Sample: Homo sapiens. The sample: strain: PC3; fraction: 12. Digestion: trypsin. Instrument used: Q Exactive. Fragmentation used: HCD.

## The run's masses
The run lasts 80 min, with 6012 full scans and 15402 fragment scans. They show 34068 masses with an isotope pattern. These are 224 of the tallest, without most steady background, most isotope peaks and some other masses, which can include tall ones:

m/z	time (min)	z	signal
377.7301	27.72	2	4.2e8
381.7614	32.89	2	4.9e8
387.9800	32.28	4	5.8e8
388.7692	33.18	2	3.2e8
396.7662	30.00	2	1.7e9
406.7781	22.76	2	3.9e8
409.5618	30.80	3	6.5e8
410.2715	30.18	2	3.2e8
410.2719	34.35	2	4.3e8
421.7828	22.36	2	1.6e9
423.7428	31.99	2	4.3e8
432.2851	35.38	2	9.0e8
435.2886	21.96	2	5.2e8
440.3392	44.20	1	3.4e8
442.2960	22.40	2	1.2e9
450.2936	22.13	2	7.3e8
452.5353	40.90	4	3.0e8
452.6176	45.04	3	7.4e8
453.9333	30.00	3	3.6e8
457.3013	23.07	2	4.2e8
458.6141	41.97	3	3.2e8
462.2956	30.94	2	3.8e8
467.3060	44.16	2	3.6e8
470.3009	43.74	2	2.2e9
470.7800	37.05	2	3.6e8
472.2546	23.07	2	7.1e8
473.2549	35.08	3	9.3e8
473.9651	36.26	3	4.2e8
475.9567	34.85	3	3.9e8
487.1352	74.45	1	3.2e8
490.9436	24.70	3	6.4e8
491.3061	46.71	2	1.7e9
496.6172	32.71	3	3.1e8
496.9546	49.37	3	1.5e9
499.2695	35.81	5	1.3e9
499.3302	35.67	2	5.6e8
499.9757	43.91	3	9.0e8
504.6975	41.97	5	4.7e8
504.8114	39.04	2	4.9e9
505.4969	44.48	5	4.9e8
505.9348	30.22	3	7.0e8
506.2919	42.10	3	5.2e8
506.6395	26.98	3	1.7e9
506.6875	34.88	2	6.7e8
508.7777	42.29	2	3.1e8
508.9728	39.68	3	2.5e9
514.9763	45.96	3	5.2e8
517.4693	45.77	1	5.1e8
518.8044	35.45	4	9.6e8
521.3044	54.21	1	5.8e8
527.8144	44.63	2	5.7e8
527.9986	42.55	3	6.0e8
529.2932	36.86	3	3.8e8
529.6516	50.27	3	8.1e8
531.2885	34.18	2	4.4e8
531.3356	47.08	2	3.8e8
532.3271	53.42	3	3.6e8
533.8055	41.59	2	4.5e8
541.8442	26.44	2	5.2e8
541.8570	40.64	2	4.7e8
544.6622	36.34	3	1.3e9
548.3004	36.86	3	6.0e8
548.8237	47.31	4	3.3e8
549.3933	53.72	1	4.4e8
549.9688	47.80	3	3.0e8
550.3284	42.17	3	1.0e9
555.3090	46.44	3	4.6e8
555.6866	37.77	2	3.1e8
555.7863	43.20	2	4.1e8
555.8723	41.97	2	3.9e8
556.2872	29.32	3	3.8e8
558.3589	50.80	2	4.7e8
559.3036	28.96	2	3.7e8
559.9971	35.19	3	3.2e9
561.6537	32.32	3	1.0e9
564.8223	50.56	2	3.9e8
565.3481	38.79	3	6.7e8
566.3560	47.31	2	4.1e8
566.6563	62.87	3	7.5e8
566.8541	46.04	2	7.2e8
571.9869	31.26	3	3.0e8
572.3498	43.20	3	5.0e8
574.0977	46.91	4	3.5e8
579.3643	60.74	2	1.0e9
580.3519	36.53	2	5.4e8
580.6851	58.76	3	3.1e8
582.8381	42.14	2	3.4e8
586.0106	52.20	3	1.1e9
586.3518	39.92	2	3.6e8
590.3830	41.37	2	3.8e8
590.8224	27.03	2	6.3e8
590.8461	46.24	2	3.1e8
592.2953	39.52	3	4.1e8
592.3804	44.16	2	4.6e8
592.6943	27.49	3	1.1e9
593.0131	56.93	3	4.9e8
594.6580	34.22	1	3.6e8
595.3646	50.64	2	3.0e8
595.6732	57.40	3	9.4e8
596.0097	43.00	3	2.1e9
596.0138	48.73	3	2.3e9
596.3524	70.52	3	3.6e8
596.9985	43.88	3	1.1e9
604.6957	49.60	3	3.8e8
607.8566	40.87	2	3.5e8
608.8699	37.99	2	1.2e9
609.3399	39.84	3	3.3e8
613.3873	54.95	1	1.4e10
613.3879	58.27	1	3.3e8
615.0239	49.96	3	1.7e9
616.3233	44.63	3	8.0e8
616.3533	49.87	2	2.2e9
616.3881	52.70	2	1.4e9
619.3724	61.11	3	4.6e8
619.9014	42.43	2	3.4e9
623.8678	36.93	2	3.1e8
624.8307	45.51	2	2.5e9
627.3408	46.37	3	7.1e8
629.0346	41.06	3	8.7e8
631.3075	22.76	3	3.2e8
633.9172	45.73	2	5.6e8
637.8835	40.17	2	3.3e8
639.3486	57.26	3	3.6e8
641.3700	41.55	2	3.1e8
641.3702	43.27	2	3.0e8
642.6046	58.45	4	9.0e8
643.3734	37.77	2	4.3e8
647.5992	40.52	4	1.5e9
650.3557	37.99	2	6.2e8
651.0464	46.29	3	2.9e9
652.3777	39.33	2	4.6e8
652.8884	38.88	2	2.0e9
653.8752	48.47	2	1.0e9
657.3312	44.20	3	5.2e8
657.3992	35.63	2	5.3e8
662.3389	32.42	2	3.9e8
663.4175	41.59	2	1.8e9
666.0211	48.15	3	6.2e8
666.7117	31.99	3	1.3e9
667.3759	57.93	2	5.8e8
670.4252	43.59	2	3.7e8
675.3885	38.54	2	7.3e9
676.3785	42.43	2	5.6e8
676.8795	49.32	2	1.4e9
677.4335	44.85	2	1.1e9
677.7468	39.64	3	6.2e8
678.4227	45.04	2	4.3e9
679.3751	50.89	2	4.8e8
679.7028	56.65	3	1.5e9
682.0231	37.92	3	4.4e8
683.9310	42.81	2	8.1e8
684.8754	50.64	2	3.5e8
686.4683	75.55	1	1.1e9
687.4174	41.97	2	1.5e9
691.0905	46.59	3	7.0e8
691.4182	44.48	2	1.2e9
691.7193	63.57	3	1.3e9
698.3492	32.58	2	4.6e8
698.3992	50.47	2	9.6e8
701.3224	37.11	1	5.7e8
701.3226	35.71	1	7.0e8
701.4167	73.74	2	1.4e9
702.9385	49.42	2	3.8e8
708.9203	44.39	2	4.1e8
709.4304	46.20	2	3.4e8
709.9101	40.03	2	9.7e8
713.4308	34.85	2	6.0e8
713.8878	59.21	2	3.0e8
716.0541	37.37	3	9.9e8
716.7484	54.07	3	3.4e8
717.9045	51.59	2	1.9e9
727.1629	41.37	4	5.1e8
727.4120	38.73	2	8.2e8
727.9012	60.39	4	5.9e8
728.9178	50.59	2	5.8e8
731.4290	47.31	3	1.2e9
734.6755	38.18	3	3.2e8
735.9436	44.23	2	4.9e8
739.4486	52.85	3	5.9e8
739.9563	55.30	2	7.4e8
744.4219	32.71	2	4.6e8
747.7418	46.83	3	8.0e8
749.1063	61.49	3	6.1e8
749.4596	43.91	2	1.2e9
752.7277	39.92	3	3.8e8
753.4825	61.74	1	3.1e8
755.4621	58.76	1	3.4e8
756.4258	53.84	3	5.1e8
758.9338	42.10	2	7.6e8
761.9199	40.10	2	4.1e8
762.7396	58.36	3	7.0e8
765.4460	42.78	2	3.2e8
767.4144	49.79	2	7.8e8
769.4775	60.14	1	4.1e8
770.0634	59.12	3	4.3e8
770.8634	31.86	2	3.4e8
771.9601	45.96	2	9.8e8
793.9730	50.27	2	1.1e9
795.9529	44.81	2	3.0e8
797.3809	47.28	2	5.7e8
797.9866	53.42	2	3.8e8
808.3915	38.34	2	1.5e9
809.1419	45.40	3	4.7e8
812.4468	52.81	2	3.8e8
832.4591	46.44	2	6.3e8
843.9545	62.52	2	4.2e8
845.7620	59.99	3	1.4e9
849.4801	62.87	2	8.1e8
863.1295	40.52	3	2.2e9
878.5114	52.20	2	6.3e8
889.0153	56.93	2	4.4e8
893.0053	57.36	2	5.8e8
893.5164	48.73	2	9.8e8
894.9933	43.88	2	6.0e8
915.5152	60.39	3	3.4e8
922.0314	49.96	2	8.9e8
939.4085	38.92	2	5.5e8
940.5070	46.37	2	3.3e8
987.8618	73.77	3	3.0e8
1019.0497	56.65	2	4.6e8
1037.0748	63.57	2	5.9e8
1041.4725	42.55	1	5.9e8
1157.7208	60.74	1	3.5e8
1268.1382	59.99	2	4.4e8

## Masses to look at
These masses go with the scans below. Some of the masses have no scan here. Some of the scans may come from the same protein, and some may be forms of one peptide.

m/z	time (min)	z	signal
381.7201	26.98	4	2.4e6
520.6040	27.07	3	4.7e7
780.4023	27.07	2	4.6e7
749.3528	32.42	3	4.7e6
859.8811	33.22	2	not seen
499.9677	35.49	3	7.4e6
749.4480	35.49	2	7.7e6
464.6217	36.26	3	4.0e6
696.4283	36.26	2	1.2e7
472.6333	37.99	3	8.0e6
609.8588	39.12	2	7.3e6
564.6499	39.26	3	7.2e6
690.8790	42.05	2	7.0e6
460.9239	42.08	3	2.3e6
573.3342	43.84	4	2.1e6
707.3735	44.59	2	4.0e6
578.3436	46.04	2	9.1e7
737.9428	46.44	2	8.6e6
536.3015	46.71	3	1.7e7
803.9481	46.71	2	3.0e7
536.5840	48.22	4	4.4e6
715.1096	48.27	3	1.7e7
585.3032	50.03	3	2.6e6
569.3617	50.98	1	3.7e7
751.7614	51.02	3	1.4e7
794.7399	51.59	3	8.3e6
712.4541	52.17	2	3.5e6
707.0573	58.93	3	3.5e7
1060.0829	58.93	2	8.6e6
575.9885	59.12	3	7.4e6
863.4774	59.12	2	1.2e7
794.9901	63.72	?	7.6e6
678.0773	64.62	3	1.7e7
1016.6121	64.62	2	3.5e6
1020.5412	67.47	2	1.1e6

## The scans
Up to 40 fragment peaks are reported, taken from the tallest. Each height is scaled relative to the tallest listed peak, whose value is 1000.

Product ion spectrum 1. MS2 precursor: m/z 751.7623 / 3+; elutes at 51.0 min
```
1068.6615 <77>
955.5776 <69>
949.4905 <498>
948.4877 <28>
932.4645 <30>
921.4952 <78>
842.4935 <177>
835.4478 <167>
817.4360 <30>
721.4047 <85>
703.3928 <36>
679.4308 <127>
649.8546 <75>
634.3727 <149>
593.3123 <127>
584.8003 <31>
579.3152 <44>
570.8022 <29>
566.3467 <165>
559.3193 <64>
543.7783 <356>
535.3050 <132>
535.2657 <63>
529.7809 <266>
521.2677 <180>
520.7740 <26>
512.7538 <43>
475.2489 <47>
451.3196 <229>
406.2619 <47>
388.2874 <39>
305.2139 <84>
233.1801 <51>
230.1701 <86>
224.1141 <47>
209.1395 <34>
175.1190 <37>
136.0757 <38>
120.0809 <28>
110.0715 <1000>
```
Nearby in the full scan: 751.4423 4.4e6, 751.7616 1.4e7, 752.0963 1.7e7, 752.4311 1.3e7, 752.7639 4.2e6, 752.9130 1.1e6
Assignment: (tmtpro)-TEVSNNHVLIYLDK(tmtpro)
Conf.: secure
Identified fragments: 451.3196 = y1+, 566.3467 = y2+, 679.4308 = y3+, 842.4935 = y4+, 955.5776 = y5+, 1068.6615 = y6+, 406.2619 = b1+, 535.3050 = b2+, 634.3727 = b3+, 721.4047 = b4+, 835.4478 = b5+, 949.4905 = b6+, 543.7783 = b7++, 593.3123 = b8++, 649.8546 = b9++, 703.3928 = b4-H2O+, 817.4360 = b5-H2O+, 932.4645 = b6-NH3+, 535.2657 = b7-NH3++, 584.8003 = b8-NH3++, 921.4952 = a6+, 110.0715 = Imm-H, 136.0757 = Imm-Y, 305.2139 = cleaved tag

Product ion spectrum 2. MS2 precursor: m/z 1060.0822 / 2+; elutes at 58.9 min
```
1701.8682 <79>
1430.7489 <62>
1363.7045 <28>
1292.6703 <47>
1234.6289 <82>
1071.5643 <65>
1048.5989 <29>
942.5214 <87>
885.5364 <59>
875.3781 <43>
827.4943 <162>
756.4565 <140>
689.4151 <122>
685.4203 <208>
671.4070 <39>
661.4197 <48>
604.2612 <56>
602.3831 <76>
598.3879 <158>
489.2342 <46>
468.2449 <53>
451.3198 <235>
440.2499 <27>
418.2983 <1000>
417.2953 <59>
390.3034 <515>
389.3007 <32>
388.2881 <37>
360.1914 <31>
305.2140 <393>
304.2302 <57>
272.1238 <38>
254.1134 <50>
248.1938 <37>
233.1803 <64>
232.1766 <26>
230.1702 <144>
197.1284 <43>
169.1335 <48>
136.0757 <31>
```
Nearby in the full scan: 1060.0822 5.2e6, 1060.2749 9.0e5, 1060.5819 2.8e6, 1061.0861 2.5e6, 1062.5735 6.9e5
Assignment: (tmtpro)-LPSSPVYEDAASFK(tmtpro)
Conf.: secure
Identified fragments: 451.3198 = y1+, 598.3879 = y2+, 685.4203 = y3+, 756.4565 = y4+, 827.4943 = y5+, 942.5214 = y6+, 1071.5643 = y7+, 1234.6289 = y8+, 1430.7489 = y10+, 1701.8682 = y13+, 418.2983 = b1+, 602.3831 = b3+, 689.4151 = b4+, 885.5364 = b6+, 1048.5989 = b7+, 1292.6703 = b9+, 1363.7045 = b10+, 671.4070 = b4-H2O+, 390.3034 = a1+, 661.4197 = a4+, 169.1335 = int PV-CO, 197.1284 = int PV, 254.1134 = int PSS-H2O, 272.1238 = int PSS, 360.1914 = int PVY, 468.2449 = int PSSPV, 489.2342 = int PVYE, 604.2612 = int PVYED, 136.0757 = Imm-Y, 305.2140 = cleaved tag

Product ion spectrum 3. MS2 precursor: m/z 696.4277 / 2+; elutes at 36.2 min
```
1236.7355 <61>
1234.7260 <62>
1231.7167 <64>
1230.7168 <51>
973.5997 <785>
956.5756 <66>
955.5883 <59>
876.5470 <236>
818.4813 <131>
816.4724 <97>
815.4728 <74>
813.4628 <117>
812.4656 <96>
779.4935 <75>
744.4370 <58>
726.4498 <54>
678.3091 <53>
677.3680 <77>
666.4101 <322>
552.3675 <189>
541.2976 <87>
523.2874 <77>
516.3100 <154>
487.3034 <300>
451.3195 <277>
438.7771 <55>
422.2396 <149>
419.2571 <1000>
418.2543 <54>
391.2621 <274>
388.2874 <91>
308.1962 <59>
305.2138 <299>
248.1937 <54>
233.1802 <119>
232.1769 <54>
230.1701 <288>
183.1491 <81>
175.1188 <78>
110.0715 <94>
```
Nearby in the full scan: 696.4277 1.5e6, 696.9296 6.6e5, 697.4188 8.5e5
Assignment: (tmtpro)-NPPINTK(tmtpro)
Conf.: secure
Identified fragments: 451.3195 = y1+, 552.3675 = y2+, 666.4101 = y3+, 779.4935 = y4+, 876.5470 = y5+, 438.7771 = y5++, 973.5997 = y6+, 487.3034 = y6++, 419.2571 = b1+, 516.3100 = b2+, 726.4498 = b4+, 955.5883 = y6-H2O+, 956.5756 = y6-NH3+, 391.2621 = a1+, 308.1962 = int PPI, 422.2396 = int PPIN, 523.2874 = int PPINT, 305.2138 = cleaved tag

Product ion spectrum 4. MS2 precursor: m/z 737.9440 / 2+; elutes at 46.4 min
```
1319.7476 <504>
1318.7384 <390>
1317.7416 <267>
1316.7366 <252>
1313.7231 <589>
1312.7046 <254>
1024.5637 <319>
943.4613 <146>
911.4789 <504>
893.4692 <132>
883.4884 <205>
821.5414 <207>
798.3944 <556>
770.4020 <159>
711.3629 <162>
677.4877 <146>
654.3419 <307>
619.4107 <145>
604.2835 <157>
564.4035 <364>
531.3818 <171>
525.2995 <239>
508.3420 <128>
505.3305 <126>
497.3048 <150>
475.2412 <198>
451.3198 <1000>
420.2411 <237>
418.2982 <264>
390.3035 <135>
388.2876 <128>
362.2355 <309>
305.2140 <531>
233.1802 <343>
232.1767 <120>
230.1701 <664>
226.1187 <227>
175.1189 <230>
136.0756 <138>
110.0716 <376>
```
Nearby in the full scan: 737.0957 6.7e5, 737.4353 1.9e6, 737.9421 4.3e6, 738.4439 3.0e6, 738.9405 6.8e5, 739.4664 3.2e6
Assignment: (tmtpro)-GYEGSLIK(tmtpro)
Conf.: secure
Identified fragments: 451.3198 = y1+, 564.4035 = y2+, 677.4877 = y3+, 821.5414 = y5+, 362.2355 = b1+, 525.2995 = b2+, 654.3419 = b3+, 711.3629 = b4+, 798.3944 = b5+, 911.4789 = b6+, 1024.5637 = b7+, 893.4692 = b6-H2O+, 497.3048 = a2+, 770.4020 = a5+, 883.4884 = a6+, 136.0756 = Imm-Y, 305.2140 = cleaved tag

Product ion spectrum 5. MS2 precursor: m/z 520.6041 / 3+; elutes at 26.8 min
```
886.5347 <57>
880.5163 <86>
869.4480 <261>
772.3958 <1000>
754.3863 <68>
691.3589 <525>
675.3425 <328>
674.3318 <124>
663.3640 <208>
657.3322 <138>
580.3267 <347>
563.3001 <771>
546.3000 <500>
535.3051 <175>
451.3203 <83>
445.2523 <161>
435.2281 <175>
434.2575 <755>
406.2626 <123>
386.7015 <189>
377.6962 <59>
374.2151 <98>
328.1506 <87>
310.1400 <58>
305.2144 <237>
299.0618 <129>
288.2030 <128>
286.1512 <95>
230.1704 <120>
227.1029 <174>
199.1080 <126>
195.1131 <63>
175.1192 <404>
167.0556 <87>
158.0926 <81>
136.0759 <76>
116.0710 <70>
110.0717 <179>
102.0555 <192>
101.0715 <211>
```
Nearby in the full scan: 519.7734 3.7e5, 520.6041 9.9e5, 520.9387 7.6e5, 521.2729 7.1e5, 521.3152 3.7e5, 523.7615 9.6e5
Assignment: (tmtpro)-EEQPPETAAQR
Conf.: secure
Identified fragments: 175.1192 = y1+, 374.2151 = y3+, 445.2523 = y4+, 546.3000 = y5+, 675.3425 = y6+, 772.3958 = y7+, 386.7015 = y7++, 869.4480 = y8+, 435.2281 = y8++, 434.2575 = b1+, 563.3001 = b2+, 691.3589 = b3+, 158.0926 = y1-NH3+, 286.1512 = y2-NH3+, 657.3322 = y6-H2O+, 754.3863 = y7-H2O+, 377.6962 = y7-H2O++, 674.3318 = b3-NH3+, 406.2626 = a1+, 535.3051 = a2+, 663.3640 = a3+, 195.1131 = int PP, 199.1080 = int PE-CO, 227.1029 = int PE, 310.1400 = int PET-H2O, 328.1506 = int PET, 101.0715 = Imm-Q, 102.0555 = Imm-E, 305.2144 = cleaved tag

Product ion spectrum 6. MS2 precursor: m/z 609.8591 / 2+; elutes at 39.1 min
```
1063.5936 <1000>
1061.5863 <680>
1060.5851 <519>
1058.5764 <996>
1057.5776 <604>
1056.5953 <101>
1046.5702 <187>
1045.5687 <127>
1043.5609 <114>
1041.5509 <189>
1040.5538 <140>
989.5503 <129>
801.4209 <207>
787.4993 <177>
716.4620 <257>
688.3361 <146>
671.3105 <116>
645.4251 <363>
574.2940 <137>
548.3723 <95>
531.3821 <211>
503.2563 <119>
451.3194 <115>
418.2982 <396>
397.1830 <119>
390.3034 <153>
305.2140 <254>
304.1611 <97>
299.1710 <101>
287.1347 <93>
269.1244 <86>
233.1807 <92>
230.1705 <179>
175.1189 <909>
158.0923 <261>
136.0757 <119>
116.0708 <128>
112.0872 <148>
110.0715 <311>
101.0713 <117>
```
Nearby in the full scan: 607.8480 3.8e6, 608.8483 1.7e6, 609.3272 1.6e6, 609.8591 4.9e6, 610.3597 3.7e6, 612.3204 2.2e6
Assignment: (tmtpro)-LLNAAQER
Conf.: secure
Identified fragments: 175.1189 = y1+, 304.1611 = y2+, 503.2563 = y4+, 574.2940 = y5+, 688.3361 = y6+, 801.4209 = y7+, 418.2982 = b1+, 531.3821 = b2+, 645.4251 = b3+, 716.4620 = b4+, 787.4993 = b5+, 158.0923 = y1-NH3+, 287.1347 = y2-NH3+, 671.3105 = y6-NH3+, 390.3034 = a1+, 299.1710 = int LNA, 101.0713 = Imm-Q, 112.0872 = Imm-R-NH3, 305.2140 = cleaved tag

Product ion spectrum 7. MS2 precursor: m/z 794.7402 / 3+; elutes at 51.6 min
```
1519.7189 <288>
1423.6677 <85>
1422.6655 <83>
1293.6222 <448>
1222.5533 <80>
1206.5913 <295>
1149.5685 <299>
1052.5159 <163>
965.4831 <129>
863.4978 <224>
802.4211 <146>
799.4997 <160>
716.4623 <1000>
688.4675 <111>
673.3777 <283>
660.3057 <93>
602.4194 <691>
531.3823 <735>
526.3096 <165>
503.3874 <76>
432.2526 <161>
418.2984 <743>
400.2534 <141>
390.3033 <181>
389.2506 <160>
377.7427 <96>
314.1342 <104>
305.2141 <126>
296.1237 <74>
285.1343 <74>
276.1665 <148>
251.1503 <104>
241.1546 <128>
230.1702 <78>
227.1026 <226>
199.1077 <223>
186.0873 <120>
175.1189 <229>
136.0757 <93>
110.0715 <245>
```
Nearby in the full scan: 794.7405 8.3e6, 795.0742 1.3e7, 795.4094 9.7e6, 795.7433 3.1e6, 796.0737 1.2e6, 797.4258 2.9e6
Assignment: (tmtpro)-LIANM(ox)PESGPSYEFHLTR
Conf.: secure
Identified fragments: 175.1189 = y1+, 276.1665 = y2+, 389.2506 = y3+, 526.3096 = y4+, 673.3777 = y5+, 802.4211 = y6+, 965.4831 = y7+, 1052.5159 = y8+, 1149.5685 = y9+, 1206.5913 = y10+, 1293.6222 = y11+, 1422.6655 = y12+, 1519.7189 = y13+, 418.2984 = b1+, 531.3823 = b2+, 602.4194 = b3+, 716.4623 = b4+, 863.4978 = b5+, 799.4997 = b5-CH4SO+, 390.3033 = a1+, 503.3874 = a2+, 688.4675 = a4+, 186.0873 = int AN, 199.1077 = int PE-CO, 227.1026 = int PE, 251.1503 = int HL, 285.1343 = int FH, 296.1237 = int PES-H2O, 314.1342 = int PES, 110.0715 = Imm-H, 136.0757 = Imm-Y, 305.2141 = cleaved tag, 1423.6677 = y12+ isotope

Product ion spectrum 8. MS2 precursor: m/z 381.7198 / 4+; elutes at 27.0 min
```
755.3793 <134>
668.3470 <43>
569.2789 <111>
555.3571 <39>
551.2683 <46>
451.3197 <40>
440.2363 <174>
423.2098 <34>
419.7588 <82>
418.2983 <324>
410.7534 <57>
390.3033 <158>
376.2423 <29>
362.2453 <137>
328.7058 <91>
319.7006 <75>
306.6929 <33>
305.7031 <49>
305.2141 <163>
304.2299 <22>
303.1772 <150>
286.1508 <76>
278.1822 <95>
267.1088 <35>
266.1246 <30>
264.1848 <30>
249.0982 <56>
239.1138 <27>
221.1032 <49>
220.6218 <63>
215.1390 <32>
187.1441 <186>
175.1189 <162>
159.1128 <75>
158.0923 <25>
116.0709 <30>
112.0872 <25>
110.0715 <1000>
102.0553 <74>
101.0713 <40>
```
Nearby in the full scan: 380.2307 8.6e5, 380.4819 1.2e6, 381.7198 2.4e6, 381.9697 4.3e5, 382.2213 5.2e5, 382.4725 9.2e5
Assignment: (tmtpro)-LHTLSVEHQR
Conf.: secure
Identified fragments: 175.1189 = y1+, 303.1772 = y2+, 440.2363 = y3+, 220.6218 = y3++, 569.2789 = y4+, 668.3470 = y5+, 755.3793 = y6+, 418.2983 = b1+, 555.3571 = b2+, 278.1822 = b2++, 328.7058 = b3++, 158.0923 = y1-NH3+, 286.1508 = y2-NH3+, 423.2098 = y3-NH3+, 551.2683 = y4-H2O+, 319.7006 = b3-H2O++, 376.2423 = b4-H2O++, 419.7588 = b5-H2O++, 390.3033 = a1+, 187.1441 = int TL-CO, 215.1390 = int TL, 221.1032 = int HT-H2O, 239.1138 = int HT, 249.0982 = int EH-H2O, 266.1246 = int HQ, 267.1088 = int EH, 101.0713 = Imm-Q, 102.0553 = Imm-E, 110.0715 = Imm-H, 112.0872 = Imm-R-NH3, 305.2141 = cleaved tag

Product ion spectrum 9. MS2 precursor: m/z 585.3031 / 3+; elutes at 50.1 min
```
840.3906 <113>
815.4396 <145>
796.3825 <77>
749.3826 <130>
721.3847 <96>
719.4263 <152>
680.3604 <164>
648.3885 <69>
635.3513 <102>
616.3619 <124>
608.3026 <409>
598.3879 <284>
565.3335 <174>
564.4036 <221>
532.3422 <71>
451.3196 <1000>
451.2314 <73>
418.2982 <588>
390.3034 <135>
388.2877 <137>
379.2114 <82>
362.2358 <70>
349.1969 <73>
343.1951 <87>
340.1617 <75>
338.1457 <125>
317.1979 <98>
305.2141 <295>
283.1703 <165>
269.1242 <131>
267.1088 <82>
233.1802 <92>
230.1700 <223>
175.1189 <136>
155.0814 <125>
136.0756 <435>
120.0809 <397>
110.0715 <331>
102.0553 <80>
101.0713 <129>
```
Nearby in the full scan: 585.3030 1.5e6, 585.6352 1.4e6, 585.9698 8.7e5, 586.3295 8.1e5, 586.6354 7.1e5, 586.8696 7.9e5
Assignment: (tmtpro)-IM(ox)DC(cam)VGC(cam)FK(tmtpro)
Conf.: secure
Identified fragments: 451.3196 = y1+, 598.3879 = y2+, 815.4396 = y4+, 418.2982 = b1+, 565.3335 = b2+, 680.3604 = b3+, 840.3906 = b4+, 616.3619 = b3-CH4SO+, 390.3034 = a1+, 120.0809 = Imm-F, 305.2141 = cleaved tag

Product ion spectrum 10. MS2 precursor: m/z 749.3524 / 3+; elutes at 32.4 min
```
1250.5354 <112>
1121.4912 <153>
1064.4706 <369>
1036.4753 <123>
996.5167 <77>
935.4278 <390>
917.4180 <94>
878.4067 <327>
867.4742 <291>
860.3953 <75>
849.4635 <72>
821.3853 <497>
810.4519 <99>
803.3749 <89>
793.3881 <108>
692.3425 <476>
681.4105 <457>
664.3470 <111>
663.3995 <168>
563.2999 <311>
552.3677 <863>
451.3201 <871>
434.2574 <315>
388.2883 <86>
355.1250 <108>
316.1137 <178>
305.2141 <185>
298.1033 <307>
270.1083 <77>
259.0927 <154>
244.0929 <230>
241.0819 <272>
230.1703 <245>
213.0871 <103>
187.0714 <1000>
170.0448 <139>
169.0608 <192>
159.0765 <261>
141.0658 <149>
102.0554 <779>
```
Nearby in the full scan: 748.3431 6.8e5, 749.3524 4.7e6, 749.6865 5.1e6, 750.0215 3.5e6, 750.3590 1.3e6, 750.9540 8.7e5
Assignment: (tmtpro)-EEEEGGEGEEGEETK(tmtpro)
Conf.: secure
Identified fragments: 451.3201 = y1+, 552.3677 = y2+, 681.4105 = y3+, 810.4519 = y4+, 867.4742 = y5+, 996.5167 = y6+, 434.2574 = b1+, 563.2999 = b2+, 692.3425 = b3+, 821.3853 = b4+, 878.4067 = b5+, 935.4278 = b6+, 1064.4706 = b7+, 1121.4912 = b8+, 1250.5354 = b9+, 663.3995 = y3-H2O+, 849.4635 = y5-H2O+, 803.3749 = b4-H2O+, 860.3953 = b5-H2O+, 917.4180 = b6-H2O+, 664.3470 = a3+, 793.3881 = a4+, 1036.4753 = a7+, 159.0765 = int EG-CO, 169.0608 = int EG-H2O, 187.0714 = int EG, 241.0819 = int EE-H2O, 244.0929 = int EGG, 259.0927 = int EE, 298.1033 = int EEG-H2O, 316.1137 = int EEG, 102.0554 = Imm-E, 305.2141 = cleaved tag

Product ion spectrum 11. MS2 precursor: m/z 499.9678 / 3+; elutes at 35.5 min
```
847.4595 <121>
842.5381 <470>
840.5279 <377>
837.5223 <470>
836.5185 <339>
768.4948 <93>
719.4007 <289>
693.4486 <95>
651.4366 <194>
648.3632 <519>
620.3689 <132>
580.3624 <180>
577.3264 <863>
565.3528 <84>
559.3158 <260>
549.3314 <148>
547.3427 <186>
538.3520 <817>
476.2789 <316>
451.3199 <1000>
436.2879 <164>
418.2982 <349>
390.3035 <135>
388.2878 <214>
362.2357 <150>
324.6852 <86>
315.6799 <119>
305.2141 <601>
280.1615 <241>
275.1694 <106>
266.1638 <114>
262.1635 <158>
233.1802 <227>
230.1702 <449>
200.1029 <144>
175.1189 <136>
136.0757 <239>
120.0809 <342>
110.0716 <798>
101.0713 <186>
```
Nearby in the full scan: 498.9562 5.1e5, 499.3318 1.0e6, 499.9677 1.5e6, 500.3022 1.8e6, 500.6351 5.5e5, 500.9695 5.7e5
Assignment: (tmtpro)-GNTAAQLSK(tmtpro)
Conf.: secure
Identified fragments: 451.3199 = y1+, 538.3520 = y2+, 651.4366 = y3+, 362.2357 = b1+, 476.2789 = b2+, 577.3264 = b3+, 648.3632 = b4+, 719.4007 = b5+, 847.4595 = b6+, 559.3158 = b3-H2O+, 549.3314 = a3+, 620.3689 = a4+, 101.0713 = Imm-Q, 305.2141 = cleaved tag

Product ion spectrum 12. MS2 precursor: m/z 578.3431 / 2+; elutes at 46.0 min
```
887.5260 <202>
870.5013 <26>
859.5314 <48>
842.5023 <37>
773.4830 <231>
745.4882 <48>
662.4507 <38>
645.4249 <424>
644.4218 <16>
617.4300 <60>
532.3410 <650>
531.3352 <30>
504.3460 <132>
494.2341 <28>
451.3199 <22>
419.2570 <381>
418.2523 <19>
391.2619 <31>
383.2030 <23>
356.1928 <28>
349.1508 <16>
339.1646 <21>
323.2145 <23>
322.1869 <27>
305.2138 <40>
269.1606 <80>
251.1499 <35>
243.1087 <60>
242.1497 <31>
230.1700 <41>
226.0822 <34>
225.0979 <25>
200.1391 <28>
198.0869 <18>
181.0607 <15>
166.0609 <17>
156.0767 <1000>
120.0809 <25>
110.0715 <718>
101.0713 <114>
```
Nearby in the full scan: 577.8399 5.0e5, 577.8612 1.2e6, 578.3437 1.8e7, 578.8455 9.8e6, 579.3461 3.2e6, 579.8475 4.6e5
Assignment: (tmtpro)-NLLQNIH
Conf.: secure
Identified fragments: 156.0767 = y1+, 269.1606 = y2+, 383.2030 = y3+, 419.2570 = b1+, 532.3410 = b2+, 645.4249 = b3+, 773.4830 = b4+, 887.5260 = b5+, 251.1499 = y2-H2O+, 494.2341 = y4-NH3+, 870.5013 = b5-NH3+, 391.2619 = a1+, 504.3460 = a2+, 617.4300 = a3+, 745.4882 = a4+, 859.5314 = a5+, 242.1497 = int LQ, 243.1087 = int QN, 356.1928 = int LQN, 101.0713 = Imm-Q, 110.0715 = Imm-H, 305.2138 = cleaved tag

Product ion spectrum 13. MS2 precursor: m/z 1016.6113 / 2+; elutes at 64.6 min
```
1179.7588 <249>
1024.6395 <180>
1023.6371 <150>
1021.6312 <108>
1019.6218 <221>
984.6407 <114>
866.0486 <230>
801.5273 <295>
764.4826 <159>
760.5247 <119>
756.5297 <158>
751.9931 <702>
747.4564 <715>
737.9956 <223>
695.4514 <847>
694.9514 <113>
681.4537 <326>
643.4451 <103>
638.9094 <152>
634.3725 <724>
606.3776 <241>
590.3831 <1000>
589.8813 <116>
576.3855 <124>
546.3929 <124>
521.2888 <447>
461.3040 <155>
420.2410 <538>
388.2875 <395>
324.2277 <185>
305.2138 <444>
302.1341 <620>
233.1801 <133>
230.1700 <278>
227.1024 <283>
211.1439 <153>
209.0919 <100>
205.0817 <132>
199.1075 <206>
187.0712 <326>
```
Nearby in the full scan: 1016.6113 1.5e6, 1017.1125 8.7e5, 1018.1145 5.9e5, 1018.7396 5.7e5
Assignment: (tmtpro)-DTIIK(tmtpro)PLLVEPEG
Conf.: secure
Identified fragments: 205.0817 = y2+, 302.1341 = y3+, 420.2410 = b1+, 521.2888 = b2+, 634.3725 = b3+, 747.4564 = b4+, 1179.7588 = b5+, 638.9094 = b6++, 695.4514 = b7++, 751.9931 = b8++, 801.5273 = b9++, 866.0486 = b10++, 187.0712 = y2-H2O+, 606.3776 = a3+, 199.1075 = int EP-CO, 209.0919 = int EP-H2O, 211.1439 = int PL, 227.1024 = int EP, 324.2277 = int PLL, 546.3929 = int IK(tmtpro), 643.4451 = int IK(tmtpro)P, 756.5297 = int IIK(tmtpro)P, 760.5247 = int TIIK(tmtpro), 305.2138 = cleaved tag

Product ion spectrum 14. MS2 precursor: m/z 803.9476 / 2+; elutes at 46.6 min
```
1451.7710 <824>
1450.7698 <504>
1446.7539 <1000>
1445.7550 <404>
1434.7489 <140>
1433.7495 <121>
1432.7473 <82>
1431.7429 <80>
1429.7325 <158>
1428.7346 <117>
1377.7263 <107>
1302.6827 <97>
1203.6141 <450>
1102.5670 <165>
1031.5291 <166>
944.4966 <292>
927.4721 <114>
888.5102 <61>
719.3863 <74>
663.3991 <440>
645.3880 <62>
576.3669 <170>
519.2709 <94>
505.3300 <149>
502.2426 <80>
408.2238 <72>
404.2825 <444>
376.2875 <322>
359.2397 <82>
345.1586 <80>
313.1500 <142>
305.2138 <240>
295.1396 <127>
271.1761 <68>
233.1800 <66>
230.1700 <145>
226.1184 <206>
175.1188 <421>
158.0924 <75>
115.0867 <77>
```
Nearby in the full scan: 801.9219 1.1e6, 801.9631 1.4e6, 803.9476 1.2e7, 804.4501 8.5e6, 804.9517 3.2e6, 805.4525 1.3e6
Assignment: (tmtpro)-VTASPQSLC(cam)ALR
Conf.: secure
Identified fragments: 175.1188 = y1+, 359.2397 = y3+, 519.2709 = y4+, 719.3863 = y6+, 944.4966 = y8+, 1031.5291 = y9+, 1102.5670 = y10+, 1203.6141 = y11+, 404.2825 = b1+, 505.3300 = b2+, 576.3669 = b3+, 663.3991 = b4+, 888.5102 = b6+, 158.0924 = y1-NH3+, 271.1761 = y2-NH3+, 502.2426 = y4-NH3+, 927.4721 = y8-NH3+, 645.3880 = b4-H2O+, 376.2875 = a1+, 226.1184 = int PQ, 295.1396 = int SPQ-H2O, 313.1500 = int SPQ, 345.1586 = int LC(cam)A, 305.2138 = cleaved tag

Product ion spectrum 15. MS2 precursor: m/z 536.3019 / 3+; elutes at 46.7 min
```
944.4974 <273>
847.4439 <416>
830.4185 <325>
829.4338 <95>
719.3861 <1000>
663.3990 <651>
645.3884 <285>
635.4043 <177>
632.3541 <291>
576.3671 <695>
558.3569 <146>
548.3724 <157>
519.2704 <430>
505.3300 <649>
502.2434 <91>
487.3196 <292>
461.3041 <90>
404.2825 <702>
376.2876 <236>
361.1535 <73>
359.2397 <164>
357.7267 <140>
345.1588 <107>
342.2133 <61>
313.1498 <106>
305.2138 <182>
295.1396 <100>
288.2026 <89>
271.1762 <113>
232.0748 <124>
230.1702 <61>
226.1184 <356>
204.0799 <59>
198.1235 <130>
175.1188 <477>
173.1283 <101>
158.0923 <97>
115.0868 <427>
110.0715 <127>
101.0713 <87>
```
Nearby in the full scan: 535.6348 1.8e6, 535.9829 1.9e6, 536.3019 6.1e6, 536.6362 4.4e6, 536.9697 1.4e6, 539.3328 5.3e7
The same neutral mass as scan 14, in a different charge state and at about the same time. The peaks in common include scan 14's b2+, b3+, b4+, y1+, y3+, y4+, y6+ and y8+.
Assignment: (tmtpro)-VTASPQSLC(cam)ALR
Conf.: secure
Identified fragments: 175.1188 = y1+, 288.2026 = y2+, 359.2397 = y3+, 519.2704 = y4+, 632.3541 = y5+, 719.3861 = y6+, 847.4439 = y7+, 944.4974 = y8+, 404.2825 = b1+, 505.3300 = b2+, 576.3671 = b3+, 663.3990 = b4+, 158.0923 = y1-NH3+, 271.1762 = y2-NH3+, 342.2133 = y3-NH3+, 502.2434 = y4-NH3+, 829.4338 = y7-H2O+, 830.4185 = y7-NH3+, 487.3196 = b2-H2O+, 558.3569 = b3-H2O+, 645.3884 = b4-H2O+, 376.2876 = a1+, 548.3724 = a3+, 635.4043 = a4+, 198.1235 = int PQ-CO, 204.0799 = int C(cam)A-CO, 226.1184 = int PQ, 232.0748 = int C(cam)A, 295.1396 = int SPQ-H2O, 313.1498 = int SPQ, 345.1588 = int LC(cam)A, 361.1535 = int SLC(cam), 101.0713 = Imm-Q, 305.2138 = cleaved tag

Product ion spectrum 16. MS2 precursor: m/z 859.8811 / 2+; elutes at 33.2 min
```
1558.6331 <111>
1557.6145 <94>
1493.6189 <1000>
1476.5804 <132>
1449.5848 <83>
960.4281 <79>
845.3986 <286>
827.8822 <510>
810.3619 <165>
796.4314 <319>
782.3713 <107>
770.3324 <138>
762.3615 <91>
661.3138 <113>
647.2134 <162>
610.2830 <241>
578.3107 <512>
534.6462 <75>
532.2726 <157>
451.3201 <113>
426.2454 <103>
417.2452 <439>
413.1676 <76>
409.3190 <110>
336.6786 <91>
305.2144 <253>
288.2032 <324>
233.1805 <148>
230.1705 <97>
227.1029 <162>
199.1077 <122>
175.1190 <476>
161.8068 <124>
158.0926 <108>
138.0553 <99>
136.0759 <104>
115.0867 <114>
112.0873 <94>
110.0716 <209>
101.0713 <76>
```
Assignment: (tmtpro)-C(cam)TEDM(ox)TEDELR
Conf.: secure
Identified fragments: 175.1190 = y1+, 288.2032 = y2+, 417.2452 = y3+, 532.2726 = y4+, 661.3138 = y5+, 762.3615 = y6+, 810.3619 = b4+, 158.0926 = y1-NH3+, 845.3986 = y7-CH4SO+, 960.4281 = y8-CH4SO+, 782.3713 = a4+, 827.8822 = p-CH4SO++, 112.0873 = Imm-R-NH3, 305.2144 = cleaved tag

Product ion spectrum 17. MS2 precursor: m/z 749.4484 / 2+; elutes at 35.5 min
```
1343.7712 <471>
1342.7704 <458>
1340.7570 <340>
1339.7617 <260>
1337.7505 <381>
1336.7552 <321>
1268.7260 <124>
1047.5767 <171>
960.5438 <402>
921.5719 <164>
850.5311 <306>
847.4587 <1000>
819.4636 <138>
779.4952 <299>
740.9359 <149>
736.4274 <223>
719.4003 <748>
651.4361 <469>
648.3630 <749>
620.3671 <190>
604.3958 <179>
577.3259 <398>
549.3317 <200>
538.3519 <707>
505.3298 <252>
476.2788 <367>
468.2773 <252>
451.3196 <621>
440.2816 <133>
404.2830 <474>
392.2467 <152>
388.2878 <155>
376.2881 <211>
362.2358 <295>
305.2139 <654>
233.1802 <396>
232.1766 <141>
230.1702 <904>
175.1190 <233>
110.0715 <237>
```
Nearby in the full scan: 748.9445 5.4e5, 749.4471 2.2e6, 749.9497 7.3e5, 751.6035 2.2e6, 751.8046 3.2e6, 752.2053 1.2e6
Same neutral mass as scan 11, in a different charge state and at about the same time. The peaks in common include scan 11's b2+, b3+, b4+, b5+, b6+, y1+, y2+ and y3+.
Assignment: (tmtpro)-GNTAAQLSK(tmtpro)
Conf.: secure
Identified fragments: 451.3196 = y1+, 538.3519 = y2+, 651.4361 = y3+, 779.4952 = y4+, 850.5311 = y5+, 921.5719 = y6+, 362.2358 = b1+, 476.2788 = b2+, 577.3259 = b3+, 648.3630 = b4+, 719.4003 = b5+, 847.4587 = b6+, 960.5438 = b7+, 1047.5767 = b8+, 549.3317 = a3+, 620.3671 = a4+, 819.4636 = a6+, 740.9359 = p-NH3++, 305.2139 = cleaved tag

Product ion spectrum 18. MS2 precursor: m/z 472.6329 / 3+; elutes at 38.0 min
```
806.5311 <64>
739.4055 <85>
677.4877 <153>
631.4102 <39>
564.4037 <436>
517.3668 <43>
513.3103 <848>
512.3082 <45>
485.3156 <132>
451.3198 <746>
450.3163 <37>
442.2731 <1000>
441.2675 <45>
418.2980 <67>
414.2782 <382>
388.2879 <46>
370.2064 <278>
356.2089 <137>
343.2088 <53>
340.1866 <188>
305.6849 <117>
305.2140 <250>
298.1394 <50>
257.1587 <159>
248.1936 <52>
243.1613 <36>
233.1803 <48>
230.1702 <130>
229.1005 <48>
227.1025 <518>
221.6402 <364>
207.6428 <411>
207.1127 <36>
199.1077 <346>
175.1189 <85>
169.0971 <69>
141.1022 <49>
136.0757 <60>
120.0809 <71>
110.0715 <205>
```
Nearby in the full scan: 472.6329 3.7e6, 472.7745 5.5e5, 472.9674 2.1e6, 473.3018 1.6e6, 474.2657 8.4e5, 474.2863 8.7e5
Assignment: (tmtpro)-HAPELLK(tmtpro)
Conf.: secure
Identified fragments: 451.3198 = y1+, 564.4037 = y2+, 677.4877 = y3+, 806.5311 = y4+, 442.2731 = b1+, 221.6402 = b1++, 513.3103 = b2+, 257.1587 = b2++, 305.6849 = b3++, 739.4055 = b4+, 370.2064 = b4++, 414.2782 = a1+, 485.3156 = a2+, 141.1022 = int AP-CO, 169.0971 = int AP, 199.1077 = int PE-CO, 227.1025 = int PE, 298.1394 = int APE, 340.1866 = int PEL, 110.0715 = Imm-H, 305.2140 = cleaved tag

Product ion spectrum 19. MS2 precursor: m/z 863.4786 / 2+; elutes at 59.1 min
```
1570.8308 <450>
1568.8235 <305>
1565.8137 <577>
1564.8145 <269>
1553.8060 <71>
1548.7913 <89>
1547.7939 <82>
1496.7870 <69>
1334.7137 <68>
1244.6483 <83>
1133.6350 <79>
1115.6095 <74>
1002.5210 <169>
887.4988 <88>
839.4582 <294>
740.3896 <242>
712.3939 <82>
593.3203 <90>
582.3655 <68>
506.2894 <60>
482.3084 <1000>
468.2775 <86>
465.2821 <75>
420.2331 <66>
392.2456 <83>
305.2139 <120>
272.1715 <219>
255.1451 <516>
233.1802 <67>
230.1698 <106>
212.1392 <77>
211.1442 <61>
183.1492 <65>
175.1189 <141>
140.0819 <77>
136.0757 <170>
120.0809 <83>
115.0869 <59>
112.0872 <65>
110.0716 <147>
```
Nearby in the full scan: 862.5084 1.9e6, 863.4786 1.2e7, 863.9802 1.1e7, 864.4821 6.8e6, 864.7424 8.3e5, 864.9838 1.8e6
Assignment: (tmtpro)-SNSFVYLEPLPR
Conf.: secure
Identified fragments: 175.1189 = y1+, 272.1715 = y2+, 482.3084 = y4+, 887.4988 = y7+, 1133.6350 = y9+, 1334.7137 = y11+, 392.2456 = b1+, 506.2894 = b2+, 593.3203 = b3+, 740.3896 = b4+, 839.4582 = b5+, 1002.5210 = b6+, 1115.6095 = b7+, 1244.6483 = b8+, 255.1451 = y2-NH3+, 465.2821 = y4-NH3+, 712.3939 = a4+, 183.1492 = int PL-CO, 211.1442 = int PL, 112.0872 = Imm-R-NH3, 120.0809 = Imm-F, 136.0757 = Imm-Y, 305.2139 = cleaved tag

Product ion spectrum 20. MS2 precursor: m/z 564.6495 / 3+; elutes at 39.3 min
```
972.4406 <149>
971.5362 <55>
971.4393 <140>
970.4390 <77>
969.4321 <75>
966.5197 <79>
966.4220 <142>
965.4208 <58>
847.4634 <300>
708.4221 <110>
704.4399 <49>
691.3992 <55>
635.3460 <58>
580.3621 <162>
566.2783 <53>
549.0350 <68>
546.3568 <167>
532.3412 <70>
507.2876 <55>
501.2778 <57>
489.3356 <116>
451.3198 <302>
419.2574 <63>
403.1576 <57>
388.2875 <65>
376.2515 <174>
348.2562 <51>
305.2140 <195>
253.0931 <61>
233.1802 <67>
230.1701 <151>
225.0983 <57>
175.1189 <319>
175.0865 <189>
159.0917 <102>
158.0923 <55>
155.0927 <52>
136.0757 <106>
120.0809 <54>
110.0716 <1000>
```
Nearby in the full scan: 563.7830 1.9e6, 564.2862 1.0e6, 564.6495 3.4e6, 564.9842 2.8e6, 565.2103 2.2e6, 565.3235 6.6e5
Assignment: (tmtpro)-ALGWDHQEK(tmtpro)
Conf.: secure
Identified fragments: 451.3198 = y1+, 580.3621 = y2+, 708.4221 = y3+, 376.2515 = b1+, 489.3356 = b2+, 546.3568 = b3+, 847.4634 = b5+, 691.3992 = y3-NH3+, 966.5197 = b6-H2O+, 348.2562 = a1+, 225.0983 = int DH-CO, 253.0931 = int DH, 110.0716 = Imm-H, 159.0917 = Imm-W, 305.2140 = cleaved tag

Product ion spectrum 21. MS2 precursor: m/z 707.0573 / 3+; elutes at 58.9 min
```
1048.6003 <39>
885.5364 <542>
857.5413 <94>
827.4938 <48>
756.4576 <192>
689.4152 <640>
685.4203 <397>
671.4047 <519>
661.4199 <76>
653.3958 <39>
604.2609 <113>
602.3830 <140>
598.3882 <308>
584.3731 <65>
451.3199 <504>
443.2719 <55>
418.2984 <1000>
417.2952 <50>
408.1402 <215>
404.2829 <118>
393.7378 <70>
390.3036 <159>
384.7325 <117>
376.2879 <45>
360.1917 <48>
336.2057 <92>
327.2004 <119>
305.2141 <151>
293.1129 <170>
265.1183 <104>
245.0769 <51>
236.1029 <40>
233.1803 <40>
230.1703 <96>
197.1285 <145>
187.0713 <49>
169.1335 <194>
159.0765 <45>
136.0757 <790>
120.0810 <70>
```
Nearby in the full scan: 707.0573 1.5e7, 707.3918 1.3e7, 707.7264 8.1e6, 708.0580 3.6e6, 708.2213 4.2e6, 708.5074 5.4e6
The same neutral mass as scan 2, in a different charge state and at about the same time. Recurring here: that scan's b4+, b6+, b7+, y1+, y2+, y3+, y4+ and y5+.
Assignment: (tmtpro)-LPSSPVYEDAASFK(tmtpro)
Conf.: secure
Identified fragments: 451.3199 = y1+, 598.3882 = y2+, 685.4203 = y3+, 756.4576 = y4+, 827.4938 = y5+, 418.2984 = b1+, 602.3830 = b3+, 689.4152 = b4+, 885.5364 = b6+, 1048.6003 = b7+, 584.3731 = b3-H2O+, 671.4047 = b4-H2O+, 390.3036 = a1+, 661.4199 = a4+, 857.5413 = a6+, 159.0765 = int AS, 169.1335 = int PV-CO, 187.0713 = int DA, 197.1285 = int PV, 245.0769 = int ED, 265.1183 = int YE-CO, 293.1129 = int YE, 360.1917 = int PVY, 408.1402 = int YED, 604.2609 = int PVYED, 120.0810 = Imm-F, 136.0757 = Imm-Y, 305.2141 = cleaved tag

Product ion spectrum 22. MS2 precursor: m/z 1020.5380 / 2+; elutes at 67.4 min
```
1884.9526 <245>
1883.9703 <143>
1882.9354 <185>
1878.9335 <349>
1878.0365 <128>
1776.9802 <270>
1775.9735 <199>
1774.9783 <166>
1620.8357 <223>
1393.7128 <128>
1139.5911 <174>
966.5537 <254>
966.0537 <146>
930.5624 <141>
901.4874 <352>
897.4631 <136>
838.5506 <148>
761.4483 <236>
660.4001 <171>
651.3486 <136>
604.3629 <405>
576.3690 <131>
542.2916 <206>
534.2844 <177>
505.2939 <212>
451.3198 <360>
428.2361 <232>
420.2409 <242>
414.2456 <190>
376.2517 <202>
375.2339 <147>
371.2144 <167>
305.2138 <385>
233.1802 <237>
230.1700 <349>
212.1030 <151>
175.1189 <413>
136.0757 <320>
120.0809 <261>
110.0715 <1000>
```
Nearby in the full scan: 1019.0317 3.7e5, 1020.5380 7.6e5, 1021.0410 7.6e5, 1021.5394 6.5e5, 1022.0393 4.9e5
Assignment: (tmtpro)-DNLSYIEHIFEISR
Conf.: secure
Identified fragments: 175.1189 = y1+, 375.2339 = y3+, 651.3486 = y5+, 901.4874 = y7+, 1393.7128 = y11+, 1620.8357 = y13+, 420.2409 = b1+, 534.2844 = b2+, 897.4631 = b5+, 1139.5911 = b7+, 110.0715 = Imm-H, 120.0809 = Imm-F, 136.0757 = Imm-Y, 305.2138 = cleaved tag

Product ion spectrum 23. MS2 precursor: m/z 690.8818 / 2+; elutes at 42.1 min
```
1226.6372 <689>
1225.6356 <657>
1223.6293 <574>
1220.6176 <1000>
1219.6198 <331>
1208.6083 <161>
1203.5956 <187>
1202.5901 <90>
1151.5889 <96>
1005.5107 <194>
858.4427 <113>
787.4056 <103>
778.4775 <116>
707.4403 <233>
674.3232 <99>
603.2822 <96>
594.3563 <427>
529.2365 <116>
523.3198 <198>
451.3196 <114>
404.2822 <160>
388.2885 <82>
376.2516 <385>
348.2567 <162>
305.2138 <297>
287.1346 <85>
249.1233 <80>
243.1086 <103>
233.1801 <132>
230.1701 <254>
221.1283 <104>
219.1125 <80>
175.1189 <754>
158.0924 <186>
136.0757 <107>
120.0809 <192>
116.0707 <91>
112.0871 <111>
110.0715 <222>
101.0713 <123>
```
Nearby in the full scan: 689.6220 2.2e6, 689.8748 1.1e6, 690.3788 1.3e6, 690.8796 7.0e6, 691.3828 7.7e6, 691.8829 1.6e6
Assignment: (tmtpro)-AFALAGNQER
Conf.: secure
Identified fragments: 175.1189 = y1+, 603.2822 = y5+, 674.3232 = y6+, 787.4056 = y7+, 858.4427 = y8+, 1005.5107 = y9+, 376.2516 = b1+, 523.3198 = b2+, 594.3563 = b3+, 707.4403 = b4+, 778.4775 = b5+, 158.0924 = y1-NH3+, 287.1346 = y2-NH3+, 529.2365 = y4-NH3+, 348.2567 = a1+, 243.1086 = int AGN, 101.0713 = Imm-Q, 112.0871 = Imm-R-NH3, 120.0809 = Imm-F, 305.2138 = cleaved tag

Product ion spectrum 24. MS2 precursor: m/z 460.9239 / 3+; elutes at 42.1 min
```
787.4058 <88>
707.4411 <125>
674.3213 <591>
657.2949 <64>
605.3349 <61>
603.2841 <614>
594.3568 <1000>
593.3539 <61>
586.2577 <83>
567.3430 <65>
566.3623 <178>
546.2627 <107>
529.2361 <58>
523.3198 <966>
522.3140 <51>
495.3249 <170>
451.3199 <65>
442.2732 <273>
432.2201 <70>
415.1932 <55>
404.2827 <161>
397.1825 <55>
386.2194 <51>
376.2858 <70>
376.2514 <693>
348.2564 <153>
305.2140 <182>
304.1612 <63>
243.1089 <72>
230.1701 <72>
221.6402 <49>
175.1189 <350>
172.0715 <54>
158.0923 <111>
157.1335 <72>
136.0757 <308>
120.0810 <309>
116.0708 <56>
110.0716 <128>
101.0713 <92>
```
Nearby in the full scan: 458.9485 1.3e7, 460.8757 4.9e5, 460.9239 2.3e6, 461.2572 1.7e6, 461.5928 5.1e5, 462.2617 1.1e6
The same neutral mass as scan 23, in a different charge state and at about the same time. The peaks in common include scan 23's b1+, b2+, b3+, b4+, y1+, y5+, y6+ and y7+.
Assignment: (tmtpro)-AFALAGNQER
Conf.: secure
Identified fragments: 175.1189 = y1+, 304.1612 = y2+, 432.2201 = y3+, 546.2627 = y4+, 603.2841 = y5+, 674.3213 = y6+, 787.4058 = y7+, 376.2514 = b1+, 523.3198 = b2+, 594.3568 = b3+, 707.4411 = b4+, 158.0923 = y1-NH3+, 415.1932 = y3-NH3+, 529.2361 = y4-NH3+, 586.2577 = y5-NH3+, 657.2949 = y6-NH3+, 348.2564 = a1+, 495.3249 = a2+, 566.3623 = a3+, 172.0715 = int GN, 243.1089 = int NQ, 101.0713 = Imm-Q, 120.0810 = Imm-F, 305.2140 = cleaved tag

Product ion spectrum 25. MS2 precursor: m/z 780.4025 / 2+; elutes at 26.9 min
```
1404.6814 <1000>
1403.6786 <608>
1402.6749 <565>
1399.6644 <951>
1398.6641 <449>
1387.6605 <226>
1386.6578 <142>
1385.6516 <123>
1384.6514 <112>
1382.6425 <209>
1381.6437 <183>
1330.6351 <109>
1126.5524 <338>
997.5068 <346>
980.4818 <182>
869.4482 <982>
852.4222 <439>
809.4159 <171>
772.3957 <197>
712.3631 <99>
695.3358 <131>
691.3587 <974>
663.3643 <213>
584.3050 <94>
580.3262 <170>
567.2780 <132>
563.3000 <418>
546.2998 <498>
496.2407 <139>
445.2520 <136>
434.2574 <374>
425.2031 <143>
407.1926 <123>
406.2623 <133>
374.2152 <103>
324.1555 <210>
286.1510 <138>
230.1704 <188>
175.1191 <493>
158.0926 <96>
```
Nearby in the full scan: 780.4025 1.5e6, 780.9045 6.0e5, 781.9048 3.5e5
The same neutral mass as scan 5, at another charge and at about the same time. Recurring here: scan 5's b2+, b3+, y1+, y3+, y4+, y5+, y7+ and y8+.
Assignment: (tmtpro)-EEQPPETAAQR
Conf.: secure
Identified fragments: 175.1191 = y1+, 374.2152 = y3+, 445.2520 = y4+, 546.2998 = y5+, 772.3957 = y7+, 869.4482 = y8+, 997.5068 = y9+, 1126.5524 = y10+, 434.2574 = b1+, 563.3000 = b2+, 691.3587 = b3+, 158.0926 = y1-NH3+, 286.1510 = y2-NH3+, 852.4222 = y8-NH3+, 980.4818 = y9-NH3+, 406.2623 = a1+, 663.3643 = a3+, 324.1555 = int PPE, 425.2031 = int PPET, 496.2407 = int PPETA, 567.2780 = int PPETAA

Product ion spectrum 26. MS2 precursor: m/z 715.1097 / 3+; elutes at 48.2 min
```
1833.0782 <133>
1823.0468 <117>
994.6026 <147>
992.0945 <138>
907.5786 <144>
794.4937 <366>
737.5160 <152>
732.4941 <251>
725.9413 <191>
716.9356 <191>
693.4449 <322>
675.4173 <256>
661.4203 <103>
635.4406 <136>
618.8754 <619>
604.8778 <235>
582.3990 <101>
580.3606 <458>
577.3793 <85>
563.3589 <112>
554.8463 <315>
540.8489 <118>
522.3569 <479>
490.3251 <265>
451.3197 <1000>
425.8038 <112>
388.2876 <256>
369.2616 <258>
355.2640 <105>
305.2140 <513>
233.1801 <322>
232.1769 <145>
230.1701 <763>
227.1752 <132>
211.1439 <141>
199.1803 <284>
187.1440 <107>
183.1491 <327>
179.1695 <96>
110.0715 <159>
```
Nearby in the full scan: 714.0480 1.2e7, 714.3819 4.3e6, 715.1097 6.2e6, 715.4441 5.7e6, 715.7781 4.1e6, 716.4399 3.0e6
Assignment: (tmtpro)-K(tmtpro)IEEQLTLEK(tmtpro)
Conf.: secure
Identified fragments: 451.3197 = y1+, 580.3606 = y2+, 693.4449 = y3+, 794.4937 = y4+, 907.5786 = y5+, 737.5160 = b1+, 369.2616 = b1++, 425.8038 = b2++, 490.3251 = b3++, 554.8463 = b4++, 618.8754 = b5++, 675.4173 = b6++, 725.9413 = b7++, 716.9356 = b7-H2O++, 305.2140 = cleaved tag

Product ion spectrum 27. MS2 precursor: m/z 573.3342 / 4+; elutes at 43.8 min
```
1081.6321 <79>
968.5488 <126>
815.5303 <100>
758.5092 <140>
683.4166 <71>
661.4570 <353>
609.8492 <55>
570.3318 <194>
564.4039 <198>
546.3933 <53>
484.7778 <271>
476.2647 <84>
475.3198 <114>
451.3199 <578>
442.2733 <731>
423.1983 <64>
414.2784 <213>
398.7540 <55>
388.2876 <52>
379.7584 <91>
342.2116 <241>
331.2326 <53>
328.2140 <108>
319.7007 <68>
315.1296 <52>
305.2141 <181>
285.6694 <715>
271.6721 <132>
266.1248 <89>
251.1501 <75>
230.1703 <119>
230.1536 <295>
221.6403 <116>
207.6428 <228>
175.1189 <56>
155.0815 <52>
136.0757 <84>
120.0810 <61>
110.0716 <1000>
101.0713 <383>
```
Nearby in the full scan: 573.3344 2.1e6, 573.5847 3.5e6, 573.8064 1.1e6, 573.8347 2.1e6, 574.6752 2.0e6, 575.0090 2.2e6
Assignment: (tmtpro)-HQLLGDLHQEGPPLK(tmtpro)
Conf.: secure
Identified fragments: 451.3199 = y1+, 564.4039 = y2+, 661.4570 = y3+, 331.2326 = y3++, 758.5092 = y4+, 379.7584 = y4++, 815.5303 = y5+, 442.2733 = b1+, 221.6403 = b1++, 570.3318 = b2+, 285.6694 = b2++, 683.4166 = b3+, 342.2116 = b3++, 398.7540 = b4++, 968.5488 = b6+, 484.7778 = b6++, 1081.6321 = b7+, 609.8492 = b8++, 546.3933 = y2-H2O+, 476.2647 = b6-NH3++, 414.2784 = a1+, 155.0815 = int GP, 251.1501 = int LH, 266.1248 = int HQ, 315.1296 = int QEG, 423.1983 = int GDLH, 101.0713 = Imm-Q, 110.0716 = Imm-H, 305.2141 = cleaved tag

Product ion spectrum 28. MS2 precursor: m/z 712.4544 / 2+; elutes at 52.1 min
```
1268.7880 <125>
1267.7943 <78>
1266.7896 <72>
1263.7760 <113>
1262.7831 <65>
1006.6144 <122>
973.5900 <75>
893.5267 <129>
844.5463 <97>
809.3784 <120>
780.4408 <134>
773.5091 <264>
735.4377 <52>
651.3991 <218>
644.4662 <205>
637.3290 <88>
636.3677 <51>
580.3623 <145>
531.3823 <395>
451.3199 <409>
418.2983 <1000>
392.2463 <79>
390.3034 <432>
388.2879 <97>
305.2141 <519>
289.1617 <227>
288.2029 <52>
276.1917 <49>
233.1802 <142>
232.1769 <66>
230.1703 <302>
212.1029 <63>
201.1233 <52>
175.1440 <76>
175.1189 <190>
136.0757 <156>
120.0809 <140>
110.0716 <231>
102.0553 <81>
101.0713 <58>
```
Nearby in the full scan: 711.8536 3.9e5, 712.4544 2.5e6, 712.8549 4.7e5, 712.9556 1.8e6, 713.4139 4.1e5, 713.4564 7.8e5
Assignment: (tmtpro)-LLLEAEK(tmtpro)
Conf.: favoured
Alternative assignments: (tmtpro)-IILEAEK(tmtpro) [outside chance]
Identified fragments (first sequence): 451.3199 = y1+, 580.3623 = y2+, 651.3991 = y3+, 780.4408 = y4+, 893.5267 = y5+, 1006.6144 = y6+, 418.2983 = b1+, 531.3823 = b2+, 644.4662 = b3+, 773.5091 = b4+, 844.5463 = b5+, 973.5900 = b6+, 390.3034 = a1+, 102.0553 = Imm-E, 305.2141 = cleaved tag

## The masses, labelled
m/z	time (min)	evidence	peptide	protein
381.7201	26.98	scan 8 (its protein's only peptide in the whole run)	(tmtpro)-LHTLSVEHQR	MIA3 (rests on one peptide)
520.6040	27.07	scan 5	(tmtpro)-EEQPPETAAQR	ERO1A
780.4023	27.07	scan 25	(tmtpro)-EEQPPETAAQR	ERO1A
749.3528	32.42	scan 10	(tmtpro)-EEEEGGEGEEGEETK(tmtpro)	NEFL
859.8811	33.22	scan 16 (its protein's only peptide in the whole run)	(tmtpro)-C(cam)TEDM(ox)TEDELR	TARDBP (rests on one peptide)
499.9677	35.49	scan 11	(tmtpro)-GNTAAQLSK(tmtpro)	SERPINB1
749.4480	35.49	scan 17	(tmtpro)-GNTAAQLSK(tmtpro)	SERPINB1
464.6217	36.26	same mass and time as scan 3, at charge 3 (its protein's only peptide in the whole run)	(tmtpro)-NPPINTK(tmtpro)	ARPC5 (rests on one peptide)
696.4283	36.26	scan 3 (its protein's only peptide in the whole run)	(tmtpro)-NPPINTK(tmtpro)	ARPC5 (rests on one peptide)
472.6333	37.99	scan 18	(tmtpro)-HAPELLK(tmtpro)	MAPT
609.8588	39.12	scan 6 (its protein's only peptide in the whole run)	(tmtpro)-LLNAAQER	XRCC4 (rests on one peptide)
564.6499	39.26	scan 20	(tmtpro)-ALGWDHQEK(tmtpro)	CTTN
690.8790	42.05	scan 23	(tmtpro)-AFALAGNQER	A2M of Bos taurus, a contaminant
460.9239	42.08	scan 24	(tmtpro)-AFALAGNQER	A2M of Bos taurus, a contaminant
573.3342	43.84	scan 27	(tmtpro)-HQLLGDLHQEGPPLK(tmtpro)	MAPT
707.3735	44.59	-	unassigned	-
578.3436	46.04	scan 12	(tmtpro)-NLLQNIH	ERO1A
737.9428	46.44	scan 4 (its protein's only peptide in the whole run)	(tmtpro)-GYEGSLIK(tmtpro)	RBPMS (or a close relative) (rests on one peptide)
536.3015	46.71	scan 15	(tmtpro)-VTASPQSLC(cam)ALR	A2M of Bos taurus, a contaminant
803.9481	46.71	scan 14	(tmtpro)-VTASPQSLC(cam)ALR	A2M of Bos taurus, a contaminant
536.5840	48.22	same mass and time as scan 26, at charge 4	(tmtpro)-K(tmtpro)IEEQLTLEK(tmtpro)	SERPINB1
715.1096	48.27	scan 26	(tmtpro)-K(tmtpro)IEEQLTLEK(tmtpro)	SERPINB1
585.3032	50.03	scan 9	(tmtpro)-IM(ox)DC(cam)VGC(cam)FK(tmtpro)	ERO1A
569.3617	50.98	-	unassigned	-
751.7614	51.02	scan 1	(tmtpro)-TEVSNNHVLIYLDK(tmtpro)	A2M of Bos taurus, a contaminant
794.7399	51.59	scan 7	(tmtpro)-LIANM(ox)PESGPSYEFHLTR	ERO1A
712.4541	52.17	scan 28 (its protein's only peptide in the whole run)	(tmtpro)-LLLEAEK(tmtpro) (I or L uncertain)	ROCK2 (or a close relative) (rests on one peptide)
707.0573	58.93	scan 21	(tmtpro)-LPSSPVYEDAASFK(tmtpro)	CTTN
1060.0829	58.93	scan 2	(tmtpro)-LPSSPVYEDAASFK(tmtpro)	CTTN
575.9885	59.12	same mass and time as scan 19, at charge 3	(tmtpro)-SNSFVYLEPLPR	A2M of Bos taurus, a contaminant
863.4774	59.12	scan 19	(tmtpro)-SNSFVYLEPLPR	A2M of Bos taurus, a contaminant
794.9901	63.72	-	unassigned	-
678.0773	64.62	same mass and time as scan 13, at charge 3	(tmtpro)-DTIIK(tmtpro)PLLVEPEG	A2M of Bos taurus, a contaminant
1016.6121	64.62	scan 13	(tmtpro)-DTIIK(tmtpro)PLLVEPEG	A2M of Bos taurus, a contaminant
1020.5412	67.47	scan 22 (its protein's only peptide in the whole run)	(tmtpro)-DNLSYIEHIFEISR	PEA15 (rests on one peptide)

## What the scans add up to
- Scans 1, 13, 14, 15, 19, 23 and 24: 5 peptides of Alpha-2-macroglobulin (A2M, Q7SIH1, Bos taurus), a common contaminant. These scans cover residues 455-466, 587-598, 898-910, 1190-1199 and 1444-1457 of its 1510 residues.
- Scans 2, 20 and 21: 2 peptides of Src substrate cortactin (CTTN, Q14247). These scans cover residues 247-255 and 415-428 of its 550 residues.
- Scans 5, 7, 9, 12 and 25: 4 peptides of ERO1-like protein alpha (ERO1A, Q96HE7). These scans cover residues 24-34, 388-396, 420-437 and 462-468 of its 468 residues.
- Scans 11, 17 and 26: 2 peptides of Leukocyte elastase inhibitor (SERPINB1, P30740). These scans cover residues 48-56 and 245-254 of its 379 residues.
- Scans 18 and 27: 2 peptides of Microtubule-associated protein tau (MAPT, P10636). These scans cover residues 183-204 of its 758 residues.